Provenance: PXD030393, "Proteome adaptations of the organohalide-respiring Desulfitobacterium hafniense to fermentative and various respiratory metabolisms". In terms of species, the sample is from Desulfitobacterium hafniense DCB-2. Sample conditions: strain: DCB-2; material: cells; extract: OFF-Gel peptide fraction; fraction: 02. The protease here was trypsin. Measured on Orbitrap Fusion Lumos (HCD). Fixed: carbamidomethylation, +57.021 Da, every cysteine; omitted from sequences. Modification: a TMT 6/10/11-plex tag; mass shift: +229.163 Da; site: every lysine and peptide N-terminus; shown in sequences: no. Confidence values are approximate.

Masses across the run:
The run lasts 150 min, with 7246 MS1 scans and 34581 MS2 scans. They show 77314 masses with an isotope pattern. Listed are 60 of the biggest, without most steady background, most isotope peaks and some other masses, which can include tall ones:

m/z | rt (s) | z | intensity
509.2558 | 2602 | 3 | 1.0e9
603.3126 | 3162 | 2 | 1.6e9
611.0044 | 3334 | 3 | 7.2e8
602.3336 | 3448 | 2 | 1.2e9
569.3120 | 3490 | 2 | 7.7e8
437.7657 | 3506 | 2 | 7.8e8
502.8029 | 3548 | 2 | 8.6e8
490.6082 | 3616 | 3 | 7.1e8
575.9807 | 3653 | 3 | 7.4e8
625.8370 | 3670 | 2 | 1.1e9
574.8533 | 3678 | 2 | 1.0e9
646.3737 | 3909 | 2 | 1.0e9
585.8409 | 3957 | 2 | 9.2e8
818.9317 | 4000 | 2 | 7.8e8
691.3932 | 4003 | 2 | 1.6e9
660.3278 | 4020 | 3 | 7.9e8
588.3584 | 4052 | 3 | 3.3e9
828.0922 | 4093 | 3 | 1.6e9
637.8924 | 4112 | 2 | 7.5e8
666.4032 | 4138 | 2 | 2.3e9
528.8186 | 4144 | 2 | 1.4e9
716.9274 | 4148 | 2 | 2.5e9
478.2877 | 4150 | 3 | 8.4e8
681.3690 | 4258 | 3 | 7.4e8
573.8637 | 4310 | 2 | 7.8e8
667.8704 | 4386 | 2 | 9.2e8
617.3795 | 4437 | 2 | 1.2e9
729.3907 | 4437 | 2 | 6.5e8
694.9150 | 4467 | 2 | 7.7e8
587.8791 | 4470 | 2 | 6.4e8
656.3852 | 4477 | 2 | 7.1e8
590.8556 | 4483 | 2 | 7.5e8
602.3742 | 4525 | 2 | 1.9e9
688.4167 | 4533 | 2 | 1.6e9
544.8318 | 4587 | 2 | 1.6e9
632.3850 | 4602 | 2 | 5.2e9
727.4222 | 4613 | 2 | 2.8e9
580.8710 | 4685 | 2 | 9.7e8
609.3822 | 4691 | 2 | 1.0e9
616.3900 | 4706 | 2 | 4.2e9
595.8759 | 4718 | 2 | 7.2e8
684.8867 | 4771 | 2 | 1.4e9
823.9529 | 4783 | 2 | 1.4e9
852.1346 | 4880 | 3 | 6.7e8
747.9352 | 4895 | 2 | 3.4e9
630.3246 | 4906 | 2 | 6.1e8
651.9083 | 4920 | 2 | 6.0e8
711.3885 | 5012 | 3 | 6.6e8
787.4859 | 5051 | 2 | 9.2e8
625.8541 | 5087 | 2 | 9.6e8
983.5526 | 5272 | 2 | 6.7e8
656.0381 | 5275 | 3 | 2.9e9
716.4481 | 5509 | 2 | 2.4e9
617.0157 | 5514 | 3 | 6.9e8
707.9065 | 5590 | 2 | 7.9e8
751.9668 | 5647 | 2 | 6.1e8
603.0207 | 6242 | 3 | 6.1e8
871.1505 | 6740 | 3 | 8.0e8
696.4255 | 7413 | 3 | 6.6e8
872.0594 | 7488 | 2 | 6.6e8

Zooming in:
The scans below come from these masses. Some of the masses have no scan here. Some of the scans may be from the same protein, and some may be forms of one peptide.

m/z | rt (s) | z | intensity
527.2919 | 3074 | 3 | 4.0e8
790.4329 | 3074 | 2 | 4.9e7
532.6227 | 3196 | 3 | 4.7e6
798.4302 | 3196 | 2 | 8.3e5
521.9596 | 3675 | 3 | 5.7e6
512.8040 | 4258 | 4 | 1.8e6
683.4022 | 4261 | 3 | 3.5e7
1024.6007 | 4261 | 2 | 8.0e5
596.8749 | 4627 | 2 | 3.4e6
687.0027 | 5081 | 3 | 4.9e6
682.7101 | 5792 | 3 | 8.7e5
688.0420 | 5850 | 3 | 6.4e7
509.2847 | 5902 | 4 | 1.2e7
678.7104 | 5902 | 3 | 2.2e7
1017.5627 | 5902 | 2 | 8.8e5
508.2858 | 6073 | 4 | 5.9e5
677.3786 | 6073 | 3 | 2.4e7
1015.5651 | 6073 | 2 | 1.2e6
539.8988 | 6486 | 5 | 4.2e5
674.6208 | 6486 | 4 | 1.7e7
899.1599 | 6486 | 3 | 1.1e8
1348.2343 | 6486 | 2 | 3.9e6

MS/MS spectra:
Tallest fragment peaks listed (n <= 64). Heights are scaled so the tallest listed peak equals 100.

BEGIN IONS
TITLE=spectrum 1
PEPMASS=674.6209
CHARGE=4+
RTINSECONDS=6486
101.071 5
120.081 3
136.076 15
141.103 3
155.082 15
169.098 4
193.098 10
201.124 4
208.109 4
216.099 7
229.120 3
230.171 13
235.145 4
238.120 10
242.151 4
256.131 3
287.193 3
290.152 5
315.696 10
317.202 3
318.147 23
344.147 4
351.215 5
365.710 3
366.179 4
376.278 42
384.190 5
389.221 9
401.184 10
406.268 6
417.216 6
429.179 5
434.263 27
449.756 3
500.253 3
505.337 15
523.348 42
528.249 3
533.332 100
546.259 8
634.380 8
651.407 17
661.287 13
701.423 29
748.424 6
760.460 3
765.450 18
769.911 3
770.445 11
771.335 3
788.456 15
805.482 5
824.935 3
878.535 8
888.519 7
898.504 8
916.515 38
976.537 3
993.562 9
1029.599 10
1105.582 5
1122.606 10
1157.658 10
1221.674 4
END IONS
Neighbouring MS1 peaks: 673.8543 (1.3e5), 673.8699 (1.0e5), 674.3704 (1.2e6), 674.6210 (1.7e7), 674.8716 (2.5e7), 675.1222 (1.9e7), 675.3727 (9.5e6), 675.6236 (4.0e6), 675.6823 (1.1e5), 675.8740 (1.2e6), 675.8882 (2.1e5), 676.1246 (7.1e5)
Peak annotations: Q immonium at 101.071 | F immonium at 120.081 | Y immonium at 136.076 | int. PA-CO at 141.103 | int. PG at 155.082 | int. PA at 169.098 | int. VE-CO at 201.124 | int. SQ at 216.099 | int. VE at 229.120 | tag ion at 230.171 | int. PAS-H2O at 238.120 | int. QI at 242.151 | int. PAS at 256.131 | b1 at 287.193 | int. PGY at 318.147 | int. VED at 344.147 | y1 at 376.278 | int. PASQ at 384.190 | a2 at 406.268 | int. PGYV at 417.216 | b2 at 434.263 | a3 at 505.337 | y2 at 523.348 | b3 at 533.332 | int. PGYVE at 546.259 | y3-NH3 at 634.380 | y3 at 651.407 | int. PGYVED at 661.287 | b5 at 701.423 | y4-NH3 at 748.424 | a6 at 760.460 | y4 at 765.450 | y11^2 at 769.911 | b6-H2O at 770.445 | b6 at 788.456 | y12-H2O^2 at 824.935 | y5 at 878.535 | a7 at 888.519 | b7-H2O at 898.504 | b7 at 916.515 | y6-NH3 at 976.537 | y6 at 993.562 | b8 at 1029.599 | y7-NH3 at 1105.582 | y7 at 1122.606 | b9 at 1157.658 | y8 at 1221.674
Call: GFVPASQIQPGYVEDLNQFK
Probability correct: 99%
Other candidates: none

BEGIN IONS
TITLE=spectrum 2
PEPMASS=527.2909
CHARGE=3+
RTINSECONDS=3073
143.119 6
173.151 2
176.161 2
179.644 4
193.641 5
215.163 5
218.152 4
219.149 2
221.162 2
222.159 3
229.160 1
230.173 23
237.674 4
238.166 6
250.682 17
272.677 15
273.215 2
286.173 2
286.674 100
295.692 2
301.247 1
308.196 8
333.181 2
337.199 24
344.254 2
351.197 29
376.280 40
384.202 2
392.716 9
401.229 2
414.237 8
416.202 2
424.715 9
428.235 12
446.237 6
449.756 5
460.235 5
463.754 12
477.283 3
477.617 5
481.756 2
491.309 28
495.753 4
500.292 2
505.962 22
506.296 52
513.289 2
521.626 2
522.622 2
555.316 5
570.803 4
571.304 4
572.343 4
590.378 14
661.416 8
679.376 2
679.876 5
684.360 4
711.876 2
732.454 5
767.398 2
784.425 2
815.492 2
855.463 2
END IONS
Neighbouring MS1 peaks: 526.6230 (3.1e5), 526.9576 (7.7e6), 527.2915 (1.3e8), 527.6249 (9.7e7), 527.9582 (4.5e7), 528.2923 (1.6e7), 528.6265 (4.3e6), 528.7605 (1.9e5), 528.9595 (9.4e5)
Peak annotations: b1^2 at 193.641 | b2^2 at 229.160 | tag ion at 230.173 | b3^2 at 286.674 | y3^2 at 295.692 | b4^2 at 351.197 | y1 at 376.280 | b5-NH3^2 at 416.202 | b5^2 at 424.715 | b6^2 at 460.235 | y2 at 491.309 | b7^2 at 495.753 | precursor-CH4SO^3 at 505.962 | b3-NH3 at 555.316 | b3 at 572.343 | y3 at 590.378 | y4 at 661.416 | b4-NH3 at 684.360 | y5 at 732.454 | b5-CH4SO at 784.425 | y6-CH4SO at 815.492 | b6-CH4SO at 855.463
Call: RADEM[Oxidation]AAVDK
Probability correct: 99%
Other candidates: none

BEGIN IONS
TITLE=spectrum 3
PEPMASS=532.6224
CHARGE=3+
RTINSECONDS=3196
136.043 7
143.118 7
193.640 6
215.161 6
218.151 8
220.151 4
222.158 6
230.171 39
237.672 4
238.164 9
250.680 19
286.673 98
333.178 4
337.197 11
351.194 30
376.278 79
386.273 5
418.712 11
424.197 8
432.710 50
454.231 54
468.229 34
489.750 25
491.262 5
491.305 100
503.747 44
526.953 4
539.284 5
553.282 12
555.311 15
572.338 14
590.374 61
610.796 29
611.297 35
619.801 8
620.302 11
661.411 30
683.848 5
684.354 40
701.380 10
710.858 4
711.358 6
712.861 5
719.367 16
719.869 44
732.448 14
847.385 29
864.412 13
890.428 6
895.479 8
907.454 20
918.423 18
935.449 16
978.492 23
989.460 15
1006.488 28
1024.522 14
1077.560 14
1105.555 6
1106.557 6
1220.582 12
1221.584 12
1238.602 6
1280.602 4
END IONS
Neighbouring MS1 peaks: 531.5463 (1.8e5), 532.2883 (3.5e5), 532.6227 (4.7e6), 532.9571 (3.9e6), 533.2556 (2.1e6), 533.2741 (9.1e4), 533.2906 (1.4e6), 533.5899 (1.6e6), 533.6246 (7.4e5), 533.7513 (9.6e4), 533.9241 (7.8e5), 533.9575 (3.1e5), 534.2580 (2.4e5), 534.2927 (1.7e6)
Compared with scan 2, this peptide measures about 15.99 Da heavier. Shared peaks include scan 2's b3, b3^2, b4^2, y1, y2, y3, y4 and y5. Shifted by that mass, divided by the ion's charge: that scan's b5^2 to 432.710, b6^2 to 468.229, b7^2 to 503.747.
Peak annotations: b1^2 at 193.640 | b2-H2O^2 at 220.151 | tag ion at 230.171 | b3^2 at 286.673 | b4^2 at 351.194 | y1 at 376.278 | b1 at 386.273 | b5-NH3^2 at 424.197 | b5^2 at 432.710 | b6^2 at 468.229 | y2 at 491.305 | b7^2 at 503.747 | b8^2 at 553.282 | b3-NH3 at 555.311 | b3 at 572.338 | y3 at 590.374 | b9^2 at 610.796 | b9^2 iso1 at 611.297 | y4 at 661.411 | b4-NH3 at 684.354 | b4 at 701.380 | y5 at 732.448 | b5-NH3 at 847.385 | b5 at 864.412 | y6 at 895.479 | a6 at 907.454 | b6-NH3 at 918.423 | b6 at 935.449 | a7 at 978.492 | b7-NH3 at 989.460 | b7 at 1006.488 | y7 at 1024.522 | a8 at 1077.560 | b8 at 1105.555 | b8 iso1 at 1106.557 | b9 at 1220.582 | b9 iso1 at 1221.584
Call: RADEM[Dioxidation]AAVDK
Probability correct: 90%
Other candidates: none

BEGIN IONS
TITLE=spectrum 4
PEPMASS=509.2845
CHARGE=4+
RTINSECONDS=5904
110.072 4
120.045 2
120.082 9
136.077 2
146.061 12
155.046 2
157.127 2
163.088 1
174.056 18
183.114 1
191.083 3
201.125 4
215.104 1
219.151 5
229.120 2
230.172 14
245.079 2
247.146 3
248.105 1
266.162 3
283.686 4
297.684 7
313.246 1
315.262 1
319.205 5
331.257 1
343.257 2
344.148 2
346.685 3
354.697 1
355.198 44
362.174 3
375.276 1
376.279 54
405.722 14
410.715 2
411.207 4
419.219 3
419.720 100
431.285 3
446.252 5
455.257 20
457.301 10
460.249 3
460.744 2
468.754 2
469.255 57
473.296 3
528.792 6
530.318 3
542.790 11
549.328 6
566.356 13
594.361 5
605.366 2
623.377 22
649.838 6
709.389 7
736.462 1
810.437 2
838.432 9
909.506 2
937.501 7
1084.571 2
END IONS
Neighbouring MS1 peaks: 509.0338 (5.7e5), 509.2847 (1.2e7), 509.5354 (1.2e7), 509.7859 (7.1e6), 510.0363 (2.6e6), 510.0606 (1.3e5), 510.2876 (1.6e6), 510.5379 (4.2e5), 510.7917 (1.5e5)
Peak annotations: H immonium at 110.072 | F immonium at 120.082 | int. EV-CO at 201.125 | int. VD at 215.104 | int. VF-CO at 219.151 | int. EV at 229.120 | tag ion at 230.172 | int. DE at 245.079 | int. VF at 247.146 | int. GW[Trp->Kynurenin] at 248.105 | b3^2 at 297.684 | a1 at 315.262 | b1 at 343.257 | int. DEV at 344.148 | b4-NH3^2 at 346.685 | b4^2 at 355.198 | int. FVD at 362.174 | y1 at 376.279 | b5-H2O^2 at 410.715 | b5-NH3^2 at 411.207 | b5^2 at 419.720 | b2 at 457.301 | b6-H2O^2 at 460.249 | b6-NH3^2 at 460.744 | b6^2 at 469.255 | b7^2 at 542.790 | y2-NH3 at 549.328 | y2 at 566.356 | b3 at 594.361 | y3-H2O at 605.366 | y3 at 623.377 | b9^2 at 649.838 | b4 at 709.389 | y4 at 736.462 | a5 at 810.437 | b5 at 838.432 | a6 at 909.506 | b6 at 937.501 | b7 at 1084.571
Call: INHDEVFVDLGW[Trp->Kynurenin]K
Probability correct: 90%
Other candidates: none

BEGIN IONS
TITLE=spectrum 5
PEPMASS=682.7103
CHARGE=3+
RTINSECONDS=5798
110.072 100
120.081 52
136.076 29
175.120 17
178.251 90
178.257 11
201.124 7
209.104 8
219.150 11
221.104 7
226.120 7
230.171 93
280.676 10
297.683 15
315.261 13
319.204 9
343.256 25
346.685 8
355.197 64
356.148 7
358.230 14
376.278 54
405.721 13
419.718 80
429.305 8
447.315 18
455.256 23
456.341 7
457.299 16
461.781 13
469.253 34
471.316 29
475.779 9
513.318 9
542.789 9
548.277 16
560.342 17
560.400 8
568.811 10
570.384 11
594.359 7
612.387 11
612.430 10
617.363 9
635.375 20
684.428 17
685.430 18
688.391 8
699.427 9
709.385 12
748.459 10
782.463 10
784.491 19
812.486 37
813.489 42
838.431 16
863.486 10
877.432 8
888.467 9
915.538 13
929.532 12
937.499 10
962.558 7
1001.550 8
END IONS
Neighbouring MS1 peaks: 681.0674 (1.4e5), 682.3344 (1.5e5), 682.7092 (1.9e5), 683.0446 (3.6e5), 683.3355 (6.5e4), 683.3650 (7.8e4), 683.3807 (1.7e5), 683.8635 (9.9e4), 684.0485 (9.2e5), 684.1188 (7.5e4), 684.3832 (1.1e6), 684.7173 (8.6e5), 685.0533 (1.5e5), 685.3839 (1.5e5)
Relative to scan 4, the neutral mass is about 12.00 Da heavier. The peaks in common include that scan's b4, b4^2, b5, b5^2, b6, b6^2, b7^2 and y1. Moved by the same mass: that scan's y3 to 635.375, y4 to 748.459.
Peak annotations: H immonium at 110.072 | F immonium at 120.081 | tag ion at 230.171 | b3^2 at 297.683 | a1 at 315.261 | b1 at 343.256 | b4-NH3^2 at 346.685 | b4^2 at 355.197 | y1 at 376.278 | b5^2 at 419.718 | a2 at 429.305 | b2 at 457.299 | b6^2 at 469.253 | b7^2 at 542.789 | y2-H2O at 560.342 | b3 at 594.359 | y3-H2O at 617.363 | y3 at 635.375 | b4 at 709.385 | y4 at 748.459 | b5 at 838.431 | y5 at 863.486 | b6 at 937.499 | y6 at 962.558
Call: INHDEVFVDLGW[Oxidation]K
Probability correct: 75%
Other candidates: other (25%)

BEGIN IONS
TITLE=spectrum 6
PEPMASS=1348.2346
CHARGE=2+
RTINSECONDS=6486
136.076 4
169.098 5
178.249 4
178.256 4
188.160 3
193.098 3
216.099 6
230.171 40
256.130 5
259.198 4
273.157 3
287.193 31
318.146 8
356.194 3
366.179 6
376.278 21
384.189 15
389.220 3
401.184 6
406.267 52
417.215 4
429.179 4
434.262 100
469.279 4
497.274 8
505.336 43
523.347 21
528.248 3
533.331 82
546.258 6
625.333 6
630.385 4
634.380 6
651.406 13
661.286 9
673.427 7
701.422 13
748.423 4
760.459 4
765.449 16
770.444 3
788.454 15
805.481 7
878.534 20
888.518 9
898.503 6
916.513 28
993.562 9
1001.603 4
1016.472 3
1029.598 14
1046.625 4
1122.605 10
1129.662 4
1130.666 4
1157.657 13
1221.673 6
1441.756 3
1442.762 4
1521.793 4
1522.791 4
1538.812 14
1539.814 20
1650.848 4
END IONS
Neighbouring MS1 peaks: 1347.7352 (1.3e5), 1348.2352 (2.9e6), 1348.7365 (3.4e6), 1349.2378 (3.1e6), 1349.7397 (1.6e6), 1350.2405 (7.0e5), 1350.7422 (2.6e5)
The same neutral mass as scan 1, in a different charge state and at about the same time. Shared peaks include that scan's y1, y2, y3, y4, y5, y6, y7 and y8.
Peak annotations: Y immonium at 136.076 | int. PA at 169.098 | int. SQ at 216.099 | tag ion at 230.171 | int. PAS at 256.130 | a1 at 259.198 | b1 at 287.193 | int. PGY at 318.146 | int. LNQ at 356.194 | y1 at 376.278 | int. PASQ at 384.189 | a2 at 406.267 | int. PGYV at 417.215 | b2 at 434.262 | int. PASQI at 497.274 | a3 at 505.336 | y2 at 523.347 | b3 at 533.331 | int. PGYVE at 546.258 | int. PASQIQ at 625.333 | b4 at 630.385 | y3-NH3 at 634.380 | y3 at 651.406 | int. PGYVED at 661.286 | a5 at 673.427 | b5 at 701.422 | y4-NH3 at 748.423 | a6 at 760.459 | y4 at 765.449 | b6-H2O at 770.444 | b6 at 788.454 | y5 at 878.534 | a7 at 888.518 | b7-H2O at 898.503 | b7 at 916.513 | y6 at 993.562 | a8 at 1001.603 | b8 at 1029.598 | y7 at 1122.605 | a9 at 1129.662 | a9 iso1 at 1130.666 | b9 at 1157.657 | y8 at 1221.673 | y10 at 1441.756 | y10 iso1 at 1442.762 | y11-NH3 at 1521.793 | y11-NH3 iso1 at 1522.791 | y11 at 1538.812 | y11 iso1 at 1539.814
Call: GFVPASQIQPGYVEDLNQFK
Probability correct: 99%
Other candidates: none

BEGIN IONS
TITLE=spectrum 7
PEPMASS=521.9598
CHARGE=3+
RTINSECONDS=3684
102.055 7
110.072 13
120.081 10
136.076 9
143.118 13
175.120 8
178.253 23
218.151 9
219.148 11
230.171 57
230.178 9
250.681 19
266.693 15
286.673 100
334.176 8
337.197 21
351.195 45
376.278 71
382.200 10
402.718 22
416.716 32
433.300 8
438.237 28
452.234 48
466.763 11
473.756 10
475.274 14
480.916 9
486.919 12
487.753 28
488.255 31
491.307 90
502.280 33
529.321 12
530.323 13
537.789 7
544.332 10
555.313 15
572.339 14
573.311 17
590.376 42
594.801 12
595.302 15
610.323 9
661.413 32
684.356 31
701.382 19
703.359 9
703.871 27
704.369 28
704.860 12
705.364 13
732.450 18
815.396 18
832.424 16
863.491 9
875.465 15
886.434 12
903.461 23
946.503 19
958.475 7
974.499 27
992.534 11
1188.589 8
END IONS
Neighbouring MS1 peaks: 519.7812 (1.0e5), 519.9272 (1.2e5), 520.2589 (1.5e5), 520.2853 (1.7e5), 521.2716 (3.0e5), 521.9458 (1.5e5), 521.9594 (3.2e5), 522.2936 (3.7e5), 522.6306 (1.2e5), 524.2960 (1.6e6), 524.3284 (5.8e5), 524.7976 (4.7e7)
Against scan 2, this peptide measures about 15.99 Da lighter. Recurring here: scan 2's b3, b3^2, b4^2, y1, y2, y3, y4 and y5. Moved by the same mass, divided by the ion's charge: that scan's b5^2 to 416.716, b6^2 to 452.234, b7^2 to 487.753.
Peak annotations: E immonium at 102.055 | tag ion at 230.171 | b3^2 at 286.673 | b4^2 at 351.195 | y1 at 376.278 | b5^2 at 416.716 | b6^2 at 452.234 | b7^2 at 487.753 | y7-NH3^2 at 488.255 | y2 at 491.307 | b3-NH3 at 555.313 | b3 at 572.339 | y3 at 590.376 | b9^2 at 594.801 | b9^2 iso1 at 595.302 | y4 at 661.413 | b4-NH3 at 684.356 | b4 at 701.382 | y5 at 732.450 | b5-NH3 at 815.396 | b5 at 832.424 | y6 at 863.491 | a6 at 875.465 | b6-NH3 at 886.434 | b6 at 903.461 | a7 at 946.503 | b7 at 974.499 | y7 at 992.534 | b9 at 1188.589
Call: RADEMAAVDK
Probability correct: 99%
Other candidates: none

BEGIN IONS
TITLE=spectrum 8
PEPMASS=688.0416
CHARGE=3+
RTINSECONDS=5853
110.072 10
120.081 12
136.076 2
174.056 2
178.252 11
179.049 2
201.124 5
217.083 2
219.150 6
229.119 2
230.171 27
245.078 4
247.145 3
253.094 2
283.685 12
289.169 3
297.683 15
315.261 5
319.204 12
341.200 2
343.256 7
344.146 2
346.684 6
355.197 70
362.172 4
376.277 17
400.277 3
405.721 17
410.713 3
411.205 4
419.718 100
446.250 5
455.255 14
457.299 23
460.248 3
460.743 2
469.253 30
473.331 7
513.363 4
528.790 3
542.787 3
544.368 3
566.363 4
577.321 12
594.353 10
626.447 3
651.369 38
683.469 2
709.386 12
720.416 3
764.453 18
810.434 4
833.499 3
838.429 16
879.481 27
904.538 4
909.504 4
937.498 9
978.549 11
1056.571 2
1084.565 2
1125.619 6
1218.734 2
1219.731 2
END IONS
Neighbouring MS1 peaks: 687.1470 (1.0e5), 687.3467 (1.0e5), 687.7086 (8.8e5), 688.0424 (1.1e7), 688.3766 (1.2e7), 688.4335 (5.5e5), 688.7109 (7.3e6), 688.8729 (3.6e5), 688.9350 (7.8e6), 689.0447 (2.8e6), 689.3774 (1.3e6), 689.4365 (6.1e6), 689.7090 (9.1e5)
Relative to scan 4, the neutral mass is about 27.99 Da heavier. Shared peaks include scan 4's b4^2, b5, b5^2, b6, b6^2, b7, b7^2 and y1. Shifted by that mass: scan 4's y3 to 651.369, y4 to 764.453.
Peak annotations: H immonium at 110.072 | F immonium at 120.081 | int. EV-CO at 201.124 | int. DE-CO at 217.083 | int. VF-CO at 219.150 | int. EV at 229.119 | tag ion at 230.171 | int. DE at 245.078 | int. VF at 247.145 | int. HD at 253.094 | b3-NH3^2 at 289.169 | b3^2 at 297.683 | a1 at 315.261 | b1 at 343.256 | int. DEV at 344.146 | b4-NH3^2 at 346.684 | b4^2 at 355.197 | int. FVD at 362.172 | y1 at 376.277 | b5-H2O^2 at 410.713 | b5-NH3^2 at 411.205 | b5^2 at 419.718 | b2 at 457.299 | b6-H2O^2 at 460.248 | b6-NH3^2 at 460.743 | b6^2 at 469.253 | b7^2 at 542.787 | a3 at 566.363 | b3 at 594.353 | y3 at 651.369 | b4 at 709.386 | y4 at 764.453 | a5 at 810.434 | b5 at 838.429 | y5 at 879.481 | a6 at 909.504 | b6 at 937.498 | y6 at 978.549 | a7 at 1056.571 | b7 at 1084.565 | y7 at 1125.619
Call: INHDEVFVDLGW[Dioxidation]K
Probability correct: 80%
Other candidates: other (20%)

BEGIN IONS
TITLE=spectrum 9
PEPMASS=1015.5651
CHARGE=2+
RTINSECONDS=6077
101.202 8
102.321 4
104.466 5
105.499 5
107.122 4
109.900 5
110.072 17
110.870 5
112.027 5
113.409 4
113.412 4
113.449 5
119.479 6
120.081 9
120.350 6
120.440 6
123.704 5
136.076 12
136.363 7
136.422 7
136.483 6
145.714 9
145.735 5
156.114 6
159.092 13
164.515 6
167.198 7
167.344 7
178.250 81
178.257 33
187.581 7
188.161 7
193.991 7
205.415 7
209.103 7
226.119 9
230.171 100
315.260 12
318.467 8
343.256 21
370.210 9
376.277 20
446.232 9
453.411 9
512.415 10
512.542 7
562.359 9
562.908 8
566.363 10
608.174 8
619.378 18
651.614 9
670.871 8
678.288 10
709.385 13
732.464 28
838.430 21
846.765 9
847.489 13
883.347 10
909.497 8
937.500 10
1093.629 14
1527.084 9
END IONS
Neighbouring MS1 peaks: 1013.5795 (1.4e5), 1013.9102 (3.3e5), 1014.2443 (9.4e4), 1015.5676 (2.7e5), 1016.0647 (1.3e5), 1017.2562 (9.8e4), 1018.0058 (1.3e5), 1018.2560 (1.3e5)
Relative to scan 4, the neutral mass is about 3.99 Da lighter. Shared peaks include that scan's b1, b4, b5, b6 and y1. Shifted by that mass: that scan's y2 to 562.359, y3 to 619.378, y4 to 732.464.
Peak annotations: H immonium at 110.072 | F immonium at 120.081 | W immonium at 159.092 | tag ion at 230.171 | a1 at 315.260 | b1 at 343.256 | y1 at 376.277 | y2 at 562.359 | a3 at 566.363 | y3 at 619.378 | b4 at 709.385 | y4 at 732.464 | b5 at 838.430 | y5 at 847.489 | a6 at 909.497 | b6 at 937.500 | y7 at 1093.629
Call: INHDEVFVDLGWK
Probability correct: 99%
Other candidates: none

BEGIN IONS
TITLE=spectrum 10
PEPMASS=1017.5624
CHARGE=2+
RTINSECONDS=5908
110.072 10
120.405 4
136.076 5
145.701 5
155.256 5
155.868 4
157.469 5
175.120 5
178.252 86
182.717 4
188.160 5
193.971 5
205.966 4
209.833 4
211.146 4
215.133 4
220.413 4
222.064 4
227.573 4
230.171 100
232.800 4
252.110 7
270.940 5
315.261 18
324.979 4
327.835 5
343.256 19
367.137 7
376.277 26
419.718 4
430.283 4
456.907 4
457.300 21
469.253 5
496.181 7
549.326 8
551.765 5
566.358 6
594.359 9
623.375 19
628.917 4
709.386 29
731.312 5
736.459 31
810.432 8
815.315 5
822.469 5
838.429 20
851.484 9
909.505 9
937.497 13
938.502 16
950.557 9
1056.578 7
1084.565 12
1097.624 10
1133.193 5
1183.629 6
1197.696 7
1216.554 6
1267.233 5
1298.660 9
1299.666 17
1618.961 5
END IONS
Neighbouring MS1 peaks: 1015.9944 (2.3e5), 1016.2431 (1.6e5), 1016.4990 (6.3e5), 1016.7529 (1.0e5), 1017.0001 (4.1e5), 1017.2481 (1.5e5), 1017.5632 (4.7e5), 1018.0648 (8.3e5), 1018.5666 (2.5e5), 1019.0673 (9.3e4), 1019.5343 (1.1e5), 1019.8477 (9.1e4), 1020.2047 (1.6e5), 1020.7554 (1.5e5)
The same neutral mass as scan 4, in a different charge state and at about the same time. The peaks in common include scan 4's b5, b6, b6^2, b7, y1, y2, y3 and y4.
Peak annotations: H immonium at 110.072 | tag ion at 230.171 | int. NH at 252.110 | a1 at 315.261 | b1 at 343.256 | int. NHD at 367.137 | y1 at 376.277 | b2 at 457.300 | b6^2 at 469.253 | int. NHDE at 496.181 | y2-NH3 at 549.326 | y2 at 566.358 | b3 at 594.359 | y3 at 623.375 | b4 at 709.386 | y4 at 736.459 | a5 at 810.432 | b5 at 838.429 | y5 at 851.484 | a6 at 909.505 | b6 at 937.497 | y6 at 950.557 | a7 at 1056.578 | b7 at 1084.565 | y7 at 1097.624 | b8 at 1183.629 | b9 at 1298.660
Call: INHDEVFVDLGW[Trp->Kynurenin]K
Probability correct: 90%
Other candidates: none

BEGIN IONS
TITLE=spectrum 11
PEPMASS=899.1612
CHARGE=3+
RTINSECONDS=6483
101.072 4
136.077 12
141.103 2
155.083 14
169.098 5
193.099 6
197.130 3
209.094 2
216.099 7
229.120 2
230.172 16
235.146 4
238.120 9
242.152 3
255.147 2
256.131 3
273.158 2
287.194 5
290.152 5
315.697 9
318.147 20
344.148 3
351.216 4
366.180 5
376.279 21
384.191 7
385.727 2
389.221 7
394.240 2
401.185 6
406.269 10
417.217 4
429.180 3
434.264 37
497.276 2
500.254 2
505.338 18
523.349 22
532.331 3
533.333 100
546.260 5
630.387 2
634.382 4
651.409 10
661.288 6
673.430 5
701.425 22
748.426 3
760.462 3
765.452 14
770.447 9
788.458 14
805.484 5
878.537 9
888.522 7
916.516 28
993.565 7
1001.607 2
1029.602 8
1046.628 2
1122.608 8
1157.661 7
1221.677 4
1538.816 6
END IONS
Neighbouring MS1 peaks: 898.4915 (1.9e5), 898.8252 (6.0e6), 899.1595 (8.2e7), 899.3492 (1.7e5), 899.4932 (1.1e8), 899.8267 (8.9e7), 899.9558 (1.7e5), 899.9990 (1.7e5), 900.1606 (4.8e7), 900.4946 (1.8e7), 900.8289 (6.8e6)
Same neutral mass as scan 6, in a different charge state and at about the same time. The peaks in common include scan 6's y2, y3, y4, y5, y6, y7, y8 and y11.
Peak annotations: Q immonium at 101.072 | Y immonium at 136.077 | int. PA-CO at 141.103 | int. PG at 155.083 | int. PA at 169.098 | int. VP at 197.130 | int. SQ at 216.099 | int. VE at 229.120 | tag ion at 230.172 | int. PAS-H2O at 238.120 | int. QI at 242.152 | int. PAS at 256.131 | b1 at 287.194 | int. PGY at 318.147 | int. VED at 344.148 | y1 at 376.279 | int. PASQ at 384.191 | a2 at 406.269 | int. PGYV at 417.217 | b2 at 434.264 | int. PASQI at 497.276 | a3 at 505.338 | y2 at 523.349 | b3 at 533.333 | int. PGYVE at 546.260 | b4 at 630.387 | y3-NH3 at 634.382 | y3 at 651.409 | int. PGYVED at 661.288 | a5 at 673.430 | b5 at 701.425 | y4-NH3 at 748.426 | a6 at 760.462 | y4 at 765.452 | b6-H2O at 770.447 | b6 at 788.458 | y5 at 878.537 | a7 at 888.522 | b7 at 916.516 | y6 at 993.565 | a8 at 1001.607 | b8 at 1029.602 | y7 at 1122.608 | b9 at 1157.661 | y8 at 1221.677 | y11 at 1538.816
Call: GFVPASQIQPGYVEDLNQFK
Probability correct: 99%
Other candidates: none

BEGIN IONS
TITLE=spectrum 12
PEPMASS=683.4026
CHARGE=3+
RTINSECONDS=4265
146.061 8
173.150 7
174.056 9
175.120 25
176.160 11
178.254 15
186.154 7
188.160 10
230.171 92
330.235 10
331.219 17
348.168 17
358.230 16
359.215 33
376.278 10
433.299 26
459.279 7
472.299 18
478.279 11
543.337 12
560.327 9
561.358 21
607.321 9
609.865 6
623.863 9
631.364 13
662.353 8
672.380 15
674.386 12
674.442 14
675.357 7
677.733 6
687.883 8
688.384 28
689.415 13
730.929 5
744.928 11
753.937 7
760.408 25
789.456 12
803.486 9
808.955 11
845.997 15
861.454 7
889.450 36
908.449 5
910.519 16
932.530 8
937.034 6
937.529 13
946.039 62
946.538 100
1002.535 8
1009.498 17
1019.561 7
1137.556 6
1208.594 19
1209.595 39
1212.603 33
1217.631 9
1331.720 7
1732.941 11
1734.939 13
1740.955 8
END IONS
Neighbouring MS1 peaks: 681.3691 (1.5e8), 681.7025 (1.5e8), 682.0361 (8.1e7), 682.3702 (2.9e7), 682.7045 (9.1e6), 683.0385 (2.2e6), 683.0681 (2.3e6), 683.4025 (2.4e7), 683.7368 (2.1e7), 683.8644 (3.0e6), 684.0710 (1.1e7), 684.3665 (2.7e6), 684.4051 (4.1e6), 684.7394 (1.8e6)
Peak annotations: tag ion at 230.171 | a1 at 331.219 | b1 at 359.215 | y1 at 376.278 | y2 at 433.299 | b2 at 472.299 | b3 at 543.337 | y3 at 561.358 | b4 at 672.380 | y4 at 674.442 | precursor-NH3^3 at 677.733 | b8^2 at 687.883 | y9-NH3^2 at 744.928 | y5 at 803.486 | y6 at 932.530
Call: ELAESKEEIQGK
Probability correct: 99%
Other candidates: none

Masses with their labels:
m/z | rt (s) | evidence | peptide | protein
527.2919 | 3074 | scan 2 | RADEM[Oxidation]AAVDK | ispH
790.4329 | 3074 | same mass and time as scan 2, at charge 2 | RADEM[Oxidation]AAVDK | ispH
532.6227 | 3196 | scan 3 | RADEM[Dioxidation]AAVDK | ispH
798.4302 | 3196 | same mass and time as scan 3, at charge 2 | RADEM[Dioxidation]AAVDK | ispH
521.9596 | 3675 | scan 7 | RADEMAAVDK | ispH
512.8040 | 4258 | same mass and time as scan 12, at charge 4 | ELAESKEEIQGK | ispH
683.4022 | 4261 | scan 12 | ELAESKEEIQGK | ispH
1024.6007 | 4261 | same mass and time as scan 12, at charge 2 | ELAESKEEIQGK | ispH
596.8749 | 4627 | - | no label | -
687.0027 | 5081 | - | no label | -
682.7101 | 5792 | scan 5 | INHDEVFVDLGW[Oxidation]K (uncertain) | ispH, if the peptide is right
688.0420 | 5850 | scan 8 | INHDEVFVDLGW[Dioxidation]K (uncertain) | ispH, if the peptide is right
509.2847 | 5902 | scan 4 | INHDEVFVDLGW[Trp->Kynurenin]K | ispH
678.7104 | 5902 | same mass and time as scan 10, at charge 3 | INHDEVFVDLGW[Trp->Kynurenin]K | ispH
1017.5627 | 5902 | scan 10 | INHDEVFVDLGW[Trp->Kynurenin]K | ispH
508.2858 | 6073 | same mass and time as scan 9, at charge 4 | INHDEVFVDLGWK | ispH
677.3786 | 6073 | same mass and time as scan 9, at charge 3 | INHDEVFVDLGWK | ispH
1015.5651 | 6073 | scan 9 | INHDEVFVDLGWK | ispH
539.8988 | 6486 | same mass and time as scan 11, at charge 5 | GFVPASQIQPGYVEDLNQFK | ispH
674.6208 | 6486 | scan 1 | GFVPASQIQPGYVEDLNQFK | ispH
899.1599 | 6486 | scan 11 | GFVPASQIQPGYVEDLNQFK | ispH
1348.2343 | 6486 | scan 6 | GFVPASQIQPGYVEDLNQFK | ispH

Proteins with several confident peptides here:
- Scans 1, 2, 3, 4, 6, 7, 9, 10, 11 and 12: 4 peptides of 4-hydroxy-3-methylbut-2-enyl diphosphate reductase (ispH, B8G2Q3). These scans cover residues 308-320, 368-377, 380-391 and 408-427 of its 661 residues. Scans 5 and 8 may belong here too.